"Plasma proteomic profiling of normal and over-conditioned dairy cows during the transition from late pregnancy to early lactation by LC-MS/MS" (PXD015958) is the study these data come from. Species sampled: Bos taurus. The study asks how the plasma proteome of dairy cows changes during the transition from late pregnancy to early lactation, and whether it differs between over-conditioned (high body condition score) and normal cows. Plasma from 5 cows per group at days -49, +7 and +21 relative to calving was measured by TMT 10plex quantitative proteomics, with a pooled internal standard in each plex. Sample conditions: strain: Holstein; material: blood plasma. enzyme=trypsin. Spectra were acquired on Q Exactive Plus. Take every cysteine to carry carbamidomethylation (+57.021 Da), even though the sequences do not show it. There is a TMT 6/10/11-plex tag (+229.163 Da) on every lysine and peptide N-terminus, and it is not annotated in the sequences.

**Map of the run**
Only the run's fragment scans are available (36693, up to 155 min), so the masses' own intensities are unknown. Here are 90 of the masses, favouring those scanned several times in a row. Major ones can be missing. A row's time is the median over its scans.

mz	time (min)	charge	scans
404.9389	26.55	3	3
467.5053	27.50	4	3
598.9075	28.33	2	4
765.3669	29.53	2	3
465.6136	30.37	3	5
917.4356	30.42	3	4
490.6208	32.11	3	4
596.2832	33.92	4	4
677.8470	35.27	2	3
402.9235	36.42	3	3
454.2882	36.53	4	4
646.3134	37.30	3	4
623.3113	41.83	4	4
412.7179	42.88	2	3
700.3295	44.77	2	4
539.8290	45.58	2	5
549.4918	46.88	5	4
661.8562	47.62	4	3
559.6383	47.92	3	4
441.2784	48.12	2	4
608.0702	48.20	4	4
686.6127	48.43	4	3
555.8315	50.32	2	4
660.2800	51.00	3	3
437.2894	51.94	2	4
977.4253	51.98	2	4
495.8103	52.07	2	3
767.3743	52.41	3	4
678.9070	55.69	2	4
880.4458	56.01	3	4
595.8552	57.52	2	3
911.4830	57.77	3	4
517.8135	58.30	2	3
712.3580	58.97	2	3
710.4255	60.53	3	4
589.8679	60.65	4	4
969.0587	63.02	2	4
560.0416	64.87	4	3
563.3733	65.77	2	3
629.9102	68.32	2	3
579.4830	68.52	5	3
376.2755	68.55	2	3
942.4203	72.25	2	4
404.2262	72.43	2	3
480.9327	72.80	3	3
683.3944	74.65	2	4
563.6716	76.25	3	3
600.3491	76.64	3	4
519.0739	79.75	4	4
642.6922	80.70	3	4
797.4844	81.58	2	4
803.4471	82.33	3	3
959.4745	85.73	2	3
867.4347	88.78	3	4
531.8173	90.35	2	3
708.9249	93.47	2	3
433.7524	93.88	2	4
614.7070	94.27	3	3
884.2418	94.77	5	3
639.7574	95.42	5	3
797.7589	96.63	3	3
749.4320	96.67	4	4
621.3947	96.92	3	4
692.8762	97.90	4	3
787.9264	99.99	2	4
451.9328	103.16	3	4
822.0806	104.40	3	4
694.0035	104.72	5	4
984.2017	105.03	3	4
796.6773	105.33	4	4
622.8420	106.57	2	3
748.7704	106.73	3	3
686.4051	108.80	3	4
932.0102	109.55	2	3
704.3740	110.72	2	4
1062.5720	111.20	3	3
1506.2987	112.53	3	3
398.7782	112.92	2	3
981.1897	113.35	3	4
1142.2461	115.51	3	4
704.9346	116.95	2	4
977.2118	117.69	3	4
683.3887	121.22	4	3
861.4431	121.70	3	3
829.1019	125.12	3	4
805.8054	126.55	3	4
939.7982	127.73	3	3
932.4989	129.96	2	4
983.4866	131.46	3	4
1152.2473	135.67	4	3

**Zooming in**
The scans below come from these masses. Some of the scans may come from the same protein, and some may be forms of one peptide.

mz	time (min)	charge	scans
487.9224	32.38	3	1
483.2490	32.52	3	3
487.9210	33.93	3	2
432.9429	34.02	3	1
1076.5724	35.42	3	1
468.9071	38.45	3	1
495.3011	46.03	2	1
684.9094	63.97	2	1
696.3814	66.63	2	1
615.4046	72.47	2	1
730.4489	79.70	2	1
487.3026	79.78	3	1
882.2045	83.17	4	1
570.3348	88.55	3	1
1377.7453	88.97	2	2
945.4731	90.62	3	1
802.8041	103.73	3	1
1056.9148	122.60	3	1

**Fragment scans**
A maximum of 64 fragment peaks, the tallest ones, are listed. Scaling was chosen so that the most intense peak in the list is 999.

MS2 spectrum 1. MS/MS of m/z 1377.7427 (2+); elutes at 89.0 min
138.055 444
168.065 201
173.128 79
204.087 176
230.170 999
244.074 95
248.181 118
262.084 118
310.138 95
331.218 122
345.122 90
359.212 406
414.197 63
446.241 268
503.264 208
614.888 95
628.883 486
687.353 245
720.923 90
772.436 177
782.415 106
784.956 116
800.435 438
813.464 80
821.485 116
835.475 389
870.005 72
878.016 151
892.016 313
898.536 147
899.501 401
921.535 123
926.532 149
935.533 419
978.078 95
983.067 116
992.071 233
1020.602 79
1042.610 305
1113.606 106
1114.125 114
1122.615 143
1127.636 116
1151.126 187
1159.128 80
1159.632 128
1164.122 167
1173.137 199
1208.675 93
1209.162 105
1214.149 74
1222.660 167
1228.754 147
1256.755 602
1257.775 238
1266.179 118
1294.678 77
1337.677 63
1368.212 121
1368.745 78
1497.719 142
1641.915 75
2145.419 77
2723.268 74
Proposed peptides: unknown

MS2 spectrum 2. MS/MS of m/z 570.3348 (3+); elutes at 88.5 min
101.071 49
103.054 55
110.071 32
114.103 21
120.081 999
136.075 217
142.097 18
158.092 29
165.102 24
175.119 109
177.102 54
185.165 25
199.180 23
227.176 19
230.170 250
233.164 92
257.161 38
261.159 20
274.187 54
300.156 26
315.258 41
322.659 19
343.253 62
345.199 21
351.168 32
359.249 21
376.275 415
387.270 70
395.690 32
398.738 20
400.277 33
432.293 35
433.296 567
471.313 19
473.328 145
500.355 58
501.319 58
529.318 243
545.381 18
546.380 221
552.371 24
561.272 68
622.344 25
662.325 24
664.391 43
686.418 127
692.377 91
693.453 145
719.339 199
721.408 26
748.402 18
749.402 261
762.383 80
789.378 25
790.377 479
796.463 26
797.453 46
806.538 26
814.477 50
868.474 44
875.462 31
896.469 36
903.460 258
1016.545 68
Proposed peptides:
1) DTDTGALLFIGK (99%)
Protein: Pigment epithelium-derived factor (SERPINF1, Q95121)
Peak assignments: {"y1": 376.275, "y2": 433.296, "y3": 546.380, "y4": 693.453, "y5": 806.538, "b1": 345.199, "b3": 561.272, "b4": 662.325, "b5": 719.339, "b6": 790.377, "b7": 903.460, "b8": 1016.545, "y1-17": 359.249, "a6": 762.383, "a7": 875.462, "int(LL-28)": 199.180, "int(LL)": 227.176, "int(LF-28)": 233.164, "int(LF)": 261.159, "imm. F": 120.081, "tag ion": 230.170}

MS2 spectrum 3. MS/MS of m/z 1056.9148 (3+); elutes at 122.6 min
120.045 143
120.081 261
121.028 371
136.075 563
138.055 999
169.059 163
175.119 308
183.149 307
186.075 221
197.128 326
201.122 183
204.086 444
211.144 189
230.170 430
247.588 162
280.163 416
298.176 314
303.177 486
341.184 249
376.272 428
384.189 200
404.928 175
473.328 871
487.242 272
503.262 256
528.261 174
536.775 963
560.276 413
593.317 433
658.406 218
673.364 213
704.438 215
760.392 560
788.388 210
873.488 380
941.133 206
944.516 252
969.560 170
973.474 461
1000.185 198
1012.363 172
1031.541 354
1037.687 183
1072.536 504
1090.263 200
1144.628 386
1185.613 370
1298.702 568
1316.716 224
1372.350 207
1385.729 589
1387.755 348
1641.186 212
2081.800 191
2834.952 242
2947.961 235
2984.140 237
Proposed peptides:
1) SGESPTANVLLSPLSVATALSALSLGAEQR (99%)
Protein: Pigment epithelium-derived factor (SERPINF1, Q95121)
Peak assignments: {"y1": 175.119, "y2": 303.177, "y5": 560.276, "y6": 673.364, "y7": 760.392, "y8": 873.488, "y9": 944.516, "y10": 1031.541, "y11": 1144.628, "y13": 1316.716, "y14": 1387.755, "b3": 503.262, "b6": 788.388, "b8": 973.474, "b9": 1072.536, "b10": 1185.613, "b11": 1298.702, "b12": 1385.729, "int(LSP-18)": 280.163, "int(LSP)": 298.176, "int(PTAN)": 384.189, "tag ion": 230.170}

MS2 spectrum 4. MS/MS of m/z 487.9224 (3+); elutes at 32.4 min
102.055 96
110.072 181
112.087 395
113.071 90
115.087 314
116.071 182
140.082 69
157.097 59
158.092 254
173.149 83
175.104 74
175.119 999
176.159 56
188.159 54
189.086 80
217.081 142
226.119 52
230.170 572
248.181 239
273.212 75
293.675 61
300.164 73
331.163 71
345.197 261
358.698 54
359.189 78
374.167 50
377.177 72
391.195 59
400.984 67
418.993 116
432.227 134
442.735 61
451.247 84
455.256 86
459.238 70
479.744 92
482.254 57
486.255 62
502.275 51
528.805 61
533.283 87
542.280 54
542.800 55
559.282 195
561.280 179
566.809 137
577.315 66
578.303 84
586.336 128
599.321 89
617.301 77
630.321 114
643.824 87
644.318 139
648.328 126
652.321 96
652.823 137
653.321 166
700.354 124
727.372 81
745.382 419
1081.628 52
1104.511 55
Proposed peptides: no confident match

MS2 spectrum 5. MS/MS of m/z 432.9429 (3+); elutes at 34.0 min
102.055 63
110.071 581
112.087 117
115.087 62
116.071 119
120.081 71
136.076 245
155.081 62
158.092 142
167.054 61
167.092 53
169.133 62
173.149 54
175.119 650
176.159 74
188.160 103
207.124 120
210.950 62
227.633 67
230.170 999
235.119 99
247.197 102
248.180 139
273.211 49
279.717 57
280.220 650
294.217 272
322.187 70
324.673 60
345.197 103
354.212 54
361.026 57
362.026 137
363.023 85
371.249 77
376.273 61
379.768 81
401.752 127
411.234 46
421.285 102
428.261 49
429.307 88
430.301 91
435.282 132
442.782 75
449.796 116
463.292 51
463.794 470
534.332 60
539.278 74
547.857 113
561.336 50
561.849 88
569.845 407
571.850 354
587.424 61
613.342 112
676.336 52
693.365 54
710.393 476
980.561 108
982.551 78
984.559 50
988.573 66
Proposed peptides:
1) KPGQGPVR (99%)
Protein: Ig-like domain-containing protein (A0AAA9SGJ8)
Peak assignments: {"y1": 175.119, "y4": 428.261, "y6": 613.342, "y7": 710.393, "b1": 587.424, "b1(2+)": 294.217, "b3(2+)": 371.249, "b4(2+)": 435.282, "b5(2+)": 463.794, "b7(2+)": 561.849, "y1-17": 158.092, "y3-17": 354.212, "y4-17": 411.234, "y7-17": 693.365, "imm. R-17": 112.087, "tag ion": 230.170}

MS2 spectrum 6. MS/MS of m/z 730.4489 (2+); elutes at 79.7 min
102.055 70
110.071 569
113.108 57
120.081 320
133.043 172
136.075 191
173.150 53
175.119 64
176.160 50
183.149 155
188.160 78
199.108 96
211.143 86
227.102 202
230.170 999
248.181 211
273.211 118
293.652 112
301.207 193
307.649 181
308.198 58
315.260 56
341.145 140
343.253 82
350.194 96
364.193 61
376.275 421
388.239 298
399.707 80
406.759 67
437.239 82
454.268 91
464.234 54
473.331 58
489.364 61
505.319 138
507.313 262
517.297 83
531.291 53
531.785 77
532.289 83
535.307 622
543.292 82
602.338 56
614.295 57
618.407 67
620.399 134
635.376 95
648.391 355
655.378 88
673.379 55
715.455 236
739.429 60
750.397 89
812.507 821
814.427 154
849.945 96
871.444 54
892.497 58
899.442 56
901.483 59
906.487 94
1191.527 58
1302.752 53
Proposed peptides:
1) ASFIPPLEK (99%)
Protein: Pigment epithelium-derived factor (SERPINF1, Q95121)
Peak assignments: {"y1": 376.275, "y2": 505.319, "y3": 618.407, "y4": 715.455, "y5": 812.507, "y5(2+)": 406.759, "b1": 301.207, "b2": 388.239, "b3": 535.307, "b4": 648.391, "b3-18": 517.297, "a1": 273.211, "a3": 507.313, "a4": 620.399, "int(IP-28)": 183.149, "int(IP)": 211.143, "int(IPP)": 308.198, "int(PPLE)": 437.239, "imm. E": 102.055, "imm. F": 120.081, "tag ion": 230.170}

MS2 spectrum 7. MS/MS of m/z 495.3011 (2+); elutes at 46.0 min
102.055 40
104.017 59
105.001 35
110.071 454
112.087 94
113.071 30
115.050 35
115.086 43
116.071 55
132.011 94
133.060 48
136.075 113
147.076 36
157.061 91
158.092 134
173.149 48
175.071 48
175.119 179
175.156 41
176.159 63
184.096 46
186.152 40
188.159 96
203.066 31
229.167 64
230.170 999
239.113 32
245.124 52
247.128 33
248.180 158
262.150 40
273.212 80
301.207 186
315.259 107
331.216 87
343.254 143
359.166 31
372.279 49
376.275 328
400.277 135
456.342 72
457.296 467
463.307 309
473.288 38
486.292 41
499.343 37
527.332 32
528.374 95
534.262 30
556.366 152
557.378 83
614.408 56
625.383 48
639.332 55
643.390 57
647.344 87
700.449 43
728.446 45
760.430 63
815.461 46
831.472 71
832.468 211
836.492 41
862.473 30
Proposed peptides:
1) ILTGNSR (99%)
Protein: Pigment epithelium-derived factor (SERPINF1, Q95121)
Peak assignments: {"y1": 175.119, "y2": 262.150, "y5": 534.262, "y6": 647.344, "b1": 343.254, "b2": 456.342, "b3": 557.378, "b4": 614.408, "b5": 728.446, "y1-17": 158.092, "y2-17": 245.124, "y3-17": 359.166, "a1": 315.259, "a5": 700.449, "precursor-18(2+)": 486.292, "imm. R-17": 112.087, "tag ion": 230.170}

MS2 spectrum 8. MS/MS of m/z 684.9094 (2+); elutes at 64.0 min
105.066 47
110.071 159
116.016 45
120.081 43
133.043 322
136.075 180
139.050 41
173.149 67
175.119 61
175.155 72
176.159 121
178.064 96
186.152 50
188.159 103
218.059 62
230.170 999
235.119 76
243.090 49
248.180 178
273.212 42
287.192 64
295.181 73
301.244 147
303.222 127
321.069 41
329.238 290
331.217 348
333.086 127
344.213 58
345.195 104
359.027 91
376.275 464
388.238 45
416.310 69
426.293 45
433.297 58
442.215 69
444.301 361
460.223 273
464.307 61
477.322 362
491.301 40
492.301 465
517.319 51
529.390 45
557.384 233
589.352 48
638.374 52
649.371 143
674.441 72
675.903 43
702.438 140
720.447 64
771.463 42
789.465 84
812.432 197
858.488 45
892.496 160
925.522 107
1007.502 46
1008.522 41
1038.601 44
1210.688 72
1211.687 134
Proposed peptides:
1) TLIYGDTK (99%)
Protein: Ig-like domain-containing protein (A6H7J7)
Peak assignments: {"y1": 376.275, "y2": 477.322, "y4": 649.371, "y5": 812.432, "y6": 925.522, "y7": 1038.601, "b1": 331.217, "b2": 444.301, "b3": 557.384, "b4": 720.447, "b6": 892.496, "b2-18": 426.293, "b4-18": 702.438, "a1": 303.222, "a2": 416.310, "a3": 529.390, "precursor-18(2+)": 675.903, "imm. Y": 136.075, "tag ion": 230.170}

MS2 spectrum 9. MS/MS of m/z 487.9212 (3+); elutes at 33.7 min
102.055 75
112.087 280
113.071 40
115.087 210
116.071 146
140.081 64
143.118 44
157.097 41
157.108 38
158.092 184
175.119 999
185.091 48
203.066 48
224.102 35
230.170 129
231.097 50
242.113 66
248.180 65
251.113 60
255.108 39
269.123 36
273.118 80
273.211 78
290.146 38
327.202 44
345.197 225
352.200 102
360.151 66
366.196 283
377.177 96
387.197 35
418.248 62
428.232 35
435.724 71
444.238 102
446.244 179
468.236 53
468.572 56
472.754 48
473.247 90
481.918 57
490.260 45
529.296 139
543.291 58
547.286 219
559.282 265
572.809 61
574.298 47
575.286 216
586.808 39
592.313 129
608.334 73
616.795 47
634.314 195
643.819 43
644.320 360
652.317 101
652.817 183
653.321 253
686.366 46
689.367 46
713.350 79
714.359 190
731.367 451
Proposed peptides:
1) DSE[+14.0157]RPSGISDR (45%)
Protein: Ig-like domain-containing protein (A0AAA9SGJ8), if the peptide is right
Peak assignments: {"y1": 175.119, "y2": 290.146, "y3": 377.177, "y4": 490.260, "y5": 547.286, "y6": 634.314, "y7": 731.367, "y8(2+)": 444.238, "y10(2+)": 559.282, "b1": 345.197, "b3": 575.286, "b4(2+)": 366.196, "b8(2+)": 543.291, "b9(2+)": 586.808, "b10(2+)": 644.320, "y1-18": 157.108, "y1-17": 158.092, "y2-17": 273.118, "y3-17": 360.151, "y7-18": 713.350, "y8-17(2+)": 435.724, "b4-17": 714.359, "precursor-18(3+)": 481.918, "int(PS-28)": 157.097, "int(PS)": 185.091, "int(SD)": 203.066, "int(PSG-18)": 224.102, "int(SE[+14.0157])": 231.097, "int(PSG)": 242.113, "int(SE[+14.0157]R)": 387.197, "imm. R-17": 112.087, "tag ion": 230.170}

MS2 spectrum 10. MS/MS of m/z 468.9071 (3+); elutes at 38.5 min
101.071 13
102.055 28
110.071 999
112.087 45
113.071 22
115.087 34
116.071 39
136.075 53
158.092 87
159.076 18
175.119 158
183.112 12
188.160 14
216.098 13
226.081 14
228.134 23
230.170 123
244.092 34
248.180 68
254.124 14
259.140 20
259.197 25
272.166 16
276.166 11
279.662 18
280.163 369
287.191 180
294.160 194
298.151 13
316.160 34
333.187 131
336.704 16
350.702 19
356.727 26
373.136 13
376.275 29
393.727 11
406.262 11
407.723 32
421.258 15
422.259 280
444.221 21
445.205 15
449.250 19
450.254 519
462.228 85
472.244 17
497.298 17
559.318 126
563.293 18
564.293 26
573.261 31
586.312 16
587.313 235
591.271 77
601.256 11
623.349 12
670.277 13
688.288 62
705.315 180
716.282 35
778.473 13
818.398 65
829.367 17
Proposed peptides:
1) GYHLNEEGTR (99%)
Protein: Fibulin-1 (FBLN1, A0A3Q1MJB2)
Peak assignments: {"y1": 175.119, "y2": 276.166, "y3": 333.187, "y4": 462.228, "y5": 591.271, "y6": 705.315, "y7": 818.398, "b1": 287.191, "b2": 450.254, "b3": 587.313, "b3(2+)": 294.160, "b4(2+)": 350.702, "b5(2+)": 407.723, "b6(2+)": 472.244, "y1-17": 158.092, "y2-17": 259.140, "y3-17": 316.160, "y4-18": 444.221, "y4-17": 445.205, "y5-18": 573.261, "y6-17": 688.288, "a1": 259.197, "a2": 422.259, "a3": 559.318, "int(GT)": 159.076, "int(NE-28)": 216.098, "int(NE-18)": 226.081, "int(LN)": 228.134, "int(NE)": 244.092, "int(NEE)": 373.136, "imm. E": 102.055, "imm. H": 110.071, "imm. R-17": 112.087, "imm. Y": 136.075, "tag ion": 230.170}

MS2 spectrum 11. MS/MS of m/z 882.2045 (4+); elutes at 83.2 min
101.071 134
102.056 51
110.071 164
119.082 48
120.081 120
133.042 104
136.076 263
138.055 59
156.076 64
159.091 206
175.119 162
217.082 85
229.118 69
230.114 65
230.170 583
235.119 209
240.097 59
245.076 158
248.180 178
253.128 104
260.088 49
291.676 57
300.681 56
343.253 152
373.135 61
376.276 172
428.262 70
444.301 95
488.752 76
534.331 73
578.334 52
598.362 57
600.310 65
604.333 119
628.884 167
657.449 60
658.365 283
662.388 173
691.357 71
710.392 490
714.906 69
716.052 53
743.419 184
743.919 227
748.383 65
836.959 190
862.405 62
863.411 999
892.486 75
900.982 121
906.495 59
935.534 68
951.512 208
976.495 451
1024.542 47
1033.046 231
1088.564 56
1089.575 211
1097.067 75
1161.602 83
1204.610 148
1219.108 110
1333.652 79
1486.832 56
Relative to scan 5, this peptide measures about 2228.98 Da heavier. Recurring here: scan 5's y1, y4 and y7.
Proposed peptides:
1) ITCSGDLLDEQYTQWYQQKPGQGPVR (99%)
Protein: Ig-like domain-containing protein (A0AAA9SGJ8)
Peak assignments: {"y1": 175.119, "y4": 428.262, "y7": 710.392, "y8(2+)": 534.331, "y9(2+)": 598.362, "y10(2+)": 662.388, "y11": 1486.832, "y11(2+)": 743.919, "y12(2+)": 836.959, "y13(2+)": 900.982, "y14(2+)": 951.512, "y15(2+)": 1033.046, "y16(2+)": 1097.067, "y17(2+)": 1161.602, "y18(2+)": 1219.108, "b1": 343.253, "b2": 444.301, "b3": 604.333, "b4": 691.357, "b5": 748.383, "b6": 863.411, "b7": 976.495, "b8": 1089.575, "b9": 1204.610, "b10": 1333.652, "y13-17(2+)": 892.486, "y15-17(2+)": 1024.542, "y16-17(2+)": 1088.564, "int(DE-28)": 217.082, "int(DL)": 229.118, "int(TQ)": 230.114, "int(DE)": 245.076, "int(SGD)": 260.088, "int(DEQ)": 373.135, "imm. Q": 101.071, "imm. E": 102.056, "imm. C(cam)": 133.042, "imm. Y": 136.076, "imm. W": 159.091, "tag ion": 230.170}

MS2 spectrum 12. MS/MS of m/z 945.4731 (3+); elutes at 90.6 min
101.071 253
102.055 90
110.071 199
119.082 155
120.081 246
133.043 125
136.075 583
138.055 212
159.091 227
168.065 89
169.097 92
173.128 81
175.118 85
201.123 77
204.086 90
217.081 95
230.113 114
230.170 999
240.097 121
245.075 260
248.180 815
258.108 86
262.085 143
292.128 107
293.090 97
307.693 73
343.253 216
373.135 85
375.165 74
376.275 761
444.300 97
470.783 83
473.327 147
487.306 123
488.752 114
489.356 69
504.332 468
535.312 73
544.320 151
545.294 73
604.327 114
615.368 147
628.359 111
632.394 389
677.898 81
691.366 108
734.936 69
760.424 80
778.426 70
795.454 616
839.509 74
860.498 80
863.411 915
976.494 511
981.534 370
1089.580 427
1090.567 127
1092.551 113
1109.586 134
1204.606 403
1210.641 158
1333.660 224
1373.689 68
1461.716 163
Relative to scan 11, the neutral mass is about 691.39 Da lighter. The peaks in common include that scan's b2, b3, b4, b6, b7, b8, b9 and b10. Moved by the same mass: scan 11's y11 to 795.454 (y4 here).
Proposed peptides:
1) ITCSGDLLDEQYTQWYQQK (99%)
Protein: Ig-like domain-containing protein (A0AAA9SGJ8)
Peak assignments: {"y1": 376.275, "y2": 504.332, "y3": 632.394, "y4": 795.454, "y5": 981.534, "y6": 1109.586, "y7": 1210.641, "y8": 1373.689, "b1": 343.253, "b2": 444.300, "b3": 604.327, "b4": 691.366, "b6": 863.411, "b7": 976.494, "b8": 1089.580, "b9": 1204.606, "b10": 1333.660, "b11": 1461.716, "y2-17": 487.306, "y3-17": 615.368, "y4-17": 778.426, "int(DE-28)": 217.081, "int(TQ)": 230.113, "int(EQ-18)": 240.097, "int(DE)": 245.075, "int(EQ)": 258.108, "int(TC)": 262.085, "int(QY)": 292.128, "int(DEQ)": 373.135, "imm. Q": 101.071, "imm. E": 102.055, "imm. C(cam)": 133.043, "imm. Y": 136.075, "imm. W": 159.091, "tag ion": 230.170}

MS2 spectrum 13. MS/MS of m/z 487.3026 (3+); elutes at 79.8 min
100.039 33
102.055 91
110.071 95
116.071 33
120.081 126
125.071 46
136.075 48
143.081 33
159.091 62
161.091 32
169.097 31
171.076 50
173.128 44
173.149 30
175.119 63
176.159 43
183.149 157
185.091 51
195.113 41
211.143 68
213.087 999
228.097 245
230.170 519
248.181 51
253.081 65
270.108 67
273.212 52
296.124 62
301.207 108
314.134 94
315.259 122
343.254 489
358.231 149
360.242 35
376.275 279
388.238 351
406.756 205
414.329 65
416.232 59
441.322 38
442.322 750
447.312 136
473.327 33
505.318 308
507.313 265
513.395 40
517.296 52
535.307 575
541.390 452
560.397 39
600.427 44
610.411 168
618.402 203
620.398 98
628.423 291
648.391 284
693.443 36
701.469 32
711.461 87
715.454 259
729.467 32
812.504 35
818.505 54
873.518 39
Same neutral mass as scan 6, in a different charge state and at about the same time. Recurring here: scan 6's b3, b4, y1, y2, y3, y4, y5 and y5(2+).
Proposed peptides:
1) ASFIPPLEK (99%)
Protein: Pigment epithelium-derived factor (SERPINF1, Q95121)
Peak assignments: {"y1": 376.275, "y2": 505.318, "y3": 618.402, "y4": 715.454, "y4(2+)": 358.231, "y5": 812.504, "y5(2+)": 406.756, "b1": 301.207, "b2": 388.238, "b3": 535.307, "b4": 648.391, "b3-18": 517.296, "a1": 273.212, "a2": 360.242, "a3": 507.313, "a4": 620.398, "imm. E": 102.055, "imm. F": 120.081, "tag ion": 230.170}

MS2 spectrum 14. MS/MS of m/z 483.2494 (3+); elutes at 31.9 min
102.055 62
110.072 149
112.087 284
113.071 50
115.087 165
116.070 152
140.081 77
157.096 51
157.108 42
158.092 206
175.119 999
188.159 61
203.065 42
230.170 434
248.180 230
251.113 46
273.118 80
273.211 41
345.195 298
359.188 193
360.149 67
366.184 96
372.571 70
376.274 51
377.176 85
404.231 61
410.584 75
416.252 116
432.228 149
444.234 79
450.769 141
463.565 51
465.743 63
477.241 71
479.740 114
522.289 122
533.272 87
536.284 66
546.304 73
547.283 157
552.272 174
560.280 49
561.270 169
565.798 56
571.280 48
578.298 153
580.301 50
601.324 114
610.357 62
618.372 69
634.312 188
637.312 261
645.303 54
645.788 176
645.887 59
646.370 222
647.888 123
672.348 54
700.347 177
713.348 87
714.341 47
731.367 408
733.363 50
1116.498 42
Proposed peptides:
1) DSERPSGISDR (99%)
Protein: Ig-like domain-containing protein (A0AAA9SGJ8)
Peak assignments: {"y1": 175.119, "y3": 377.176, "y5": 547.283, "y6": 634.312, "y7": 731.367, "y7(2+)": 366.184, "y8(2+)": 444.234, "y10(2+)": 552.272, "b1": 345.195, "b2": 432.228, "b3": 561.270, "b4(2+)": 359.188, "b7(2+)": 479.740, "b8(2+)": 536.284, "b10(2+)": 637.312, "y1-18": 157.108, "y1-17": 158.092, "y2-17": 273.118, "y3-17": 360.149, "y7-18": 713.348, "y7-17": 714.341, "b4-17": 700.347, "b9-17(2+)": 571.280, "a2": 404.231, "a3": 533.272, "precursor-18(3+)": 477.241, "int(SD)": 203.065, "imm. E": 102.055, "imm. R-17": 112.087, "tag ion": 230.170}

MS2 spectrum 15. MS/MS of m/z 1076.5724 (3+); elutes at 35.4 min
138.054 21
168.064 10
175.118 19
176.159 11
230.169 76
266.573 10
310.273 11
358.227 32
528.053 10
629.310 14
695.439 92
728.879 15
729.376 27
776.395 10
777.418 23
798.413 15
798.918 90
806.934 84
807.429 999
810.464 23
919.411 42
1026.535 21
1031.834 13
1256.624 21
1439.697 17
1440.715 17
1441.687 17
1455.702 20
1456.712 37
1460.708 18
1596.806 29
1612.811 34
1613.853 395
Proposed peptides: not identified

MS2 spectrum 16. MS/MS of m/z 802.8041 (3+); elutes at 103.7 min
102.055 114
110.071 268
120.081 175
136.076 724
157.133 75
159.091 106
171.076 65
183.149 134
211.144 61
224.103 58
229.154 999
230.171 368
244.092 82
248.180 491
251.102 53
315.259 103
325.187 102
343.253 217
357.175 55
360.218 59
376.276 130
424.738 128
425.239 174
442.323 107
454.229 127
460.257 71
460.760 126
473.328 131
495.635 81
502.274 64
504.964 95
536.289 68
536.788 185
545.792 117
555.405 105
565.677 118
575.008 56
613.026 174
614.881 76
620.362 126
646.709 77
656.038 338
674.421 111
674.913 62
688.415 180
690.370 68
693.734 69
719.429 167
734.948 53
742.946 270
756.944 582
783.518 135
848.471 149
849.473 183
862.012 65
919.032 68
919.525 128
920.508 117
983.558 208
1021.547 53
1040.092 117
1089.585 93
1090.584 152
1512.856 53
Proposed peptides: not identified

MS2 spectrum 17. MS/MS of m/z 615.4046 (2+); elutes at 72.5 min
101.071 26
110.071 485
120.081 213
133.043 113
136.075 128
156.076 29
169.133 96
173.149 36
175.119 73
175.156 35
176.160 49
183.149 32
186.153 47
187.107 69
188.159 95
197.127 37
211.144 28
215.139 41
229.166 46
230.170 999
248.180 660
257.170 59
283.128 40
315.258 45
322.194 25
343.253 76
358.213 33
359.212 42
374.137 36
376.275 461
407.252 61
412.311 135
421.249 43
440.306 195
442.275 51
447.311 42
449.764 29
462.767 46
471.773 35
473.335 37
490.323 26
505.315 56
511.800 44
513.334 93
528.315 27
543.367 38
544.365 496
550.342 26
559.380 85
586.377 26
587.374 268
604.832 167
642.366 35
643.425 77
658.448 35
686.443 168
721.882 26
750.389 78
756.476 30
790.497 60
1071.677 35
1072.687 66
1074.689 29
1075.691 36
Proposed peptides:
1) PIFVPAK (50%)
Peak assignments: {"y1": 376.275, "y2": 447.311, "y3": 544.365, "y5": 790.497, "b2": 440.306, "b3": 587.374, "b4": 686.443, "a2": 412.311, "a3": 559.380, "a4": 658.448, "imm. F": 120.081, "tag ion": 230.170}

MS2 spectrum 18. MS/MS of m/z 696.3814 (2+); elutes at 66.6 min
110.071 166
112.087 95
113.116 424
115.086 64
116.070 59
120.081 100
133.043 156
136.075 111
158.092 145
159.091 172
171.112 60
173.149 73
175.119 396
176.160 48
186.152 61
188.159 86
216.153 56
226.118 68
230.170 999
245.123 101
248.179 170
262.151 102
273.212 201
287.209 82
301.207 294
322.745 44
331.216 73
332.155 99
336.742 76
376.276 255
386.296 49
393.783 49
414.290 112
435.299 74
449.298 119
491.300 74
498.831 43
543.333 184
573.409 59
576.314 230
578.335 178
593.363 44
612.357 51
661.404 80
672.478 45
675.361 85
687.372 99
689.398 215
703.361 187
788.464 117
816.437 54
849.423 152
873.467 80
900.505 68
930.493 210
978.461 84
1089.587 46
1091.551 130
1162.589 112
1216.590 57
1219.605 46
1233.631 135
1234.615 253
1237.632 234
Proposed peptides:
1) ALECIGGISSR (55%)
2) ALECLGSIGSR (45%)
More than one peptide fits the precursor and some of the fragments.
Protein: Ig heavy chain variable region (A0A6B9SE50), if the peptide is right
Peak assignments, assuming the first: {"y1": 175.119, "y2": 262.151, "y6": 576.314, "y7": 689.398, "y8": 849.423, "y9": 978.461, "y10": 1091.551, "b1": 301.207, "b2": 414.290, "b3": 543.333, "b4": 703.361, "b5": 816.437, "b6": 873.467, "b7": 930.493, "y1-17": 158.092, "y2-17": 245.123, "y3-17": 332.155, "a1": 273.212, "a2": 386.296, "precursor-18(2+)": 687.372, "imm. R-17": 112.087, "imm. C(cam)": 133.043, "tag ion": 230.170}

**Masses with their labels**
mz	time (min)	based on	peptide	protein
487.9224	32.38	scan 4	unlabelled	-
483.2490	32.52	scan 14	DSERPSGISDR	Ig-like domain-containing protein (A0AAA9SGJ8)
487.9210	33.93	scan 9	DSE[+14.0157]RPSGISDR (only a guess)	Ig-like domain-containing protein (A0AAA9SGJ8), if the peptide is right
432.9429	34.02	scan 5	KPGQGPVR	Ig-like domain-containing protein (A0AAA9SGJ8)
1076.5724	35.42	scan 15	unlabelled	-
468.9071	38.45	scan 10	GYHLNEEGTR	FBLN1
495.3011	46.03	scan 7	ILTGNSR	SERPINF1
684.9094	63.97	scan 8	TLIYGDTK	Ig-like domain-containing protein (A6H7J7)
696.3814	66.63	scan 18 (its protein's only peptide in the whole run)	ALECIGGISSR (uncertain)	Ig heavy chain variable region (A0A6B9SE50), if the peptide is right (rests on one peptide)
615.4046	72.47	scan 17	PIFVPAK (uncertain)	-
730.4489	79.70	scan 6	ASFIPPLEK	SERPINF1
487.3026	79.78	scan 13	ASFIPPLEK	SERPINF1
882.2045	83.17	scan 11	ITCSGDLLDEQYTQWYQQKPGQGPVR	Ig-like domain-containing protein (A0AAA9SGJ8)
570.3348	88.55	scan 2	DTDTGALLFIGK	SERPINF1
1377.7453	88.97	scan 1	unlabelled	-
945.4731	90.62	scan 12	ITCSGDLLDEQYTQWYQQK	Ig-like domain-containing protein (A0AAA9SGJ8)
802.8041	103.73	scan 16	unlabelled	-
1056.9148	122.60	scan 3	SGESPTANVLLSPLSVATALSALSLGAEQR	SERPINF1

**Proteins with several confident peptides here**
- Scans 2, 3, 6, 7 and 13: 4 peptides of Pigment epithelium-derived factor (SERPINF1, Q95121). These scans cover residues 68-97, 150-158, 166-172 and 398-409 of its 416 residues.
- Scans 5, 11, 12 and 14: 4 peptides of Ig-like domain-containing protein (A0AAA9SGJ8). These scans cover residues 20-45 and 50-60 of its 103 residues. Scan 9 may belong here too.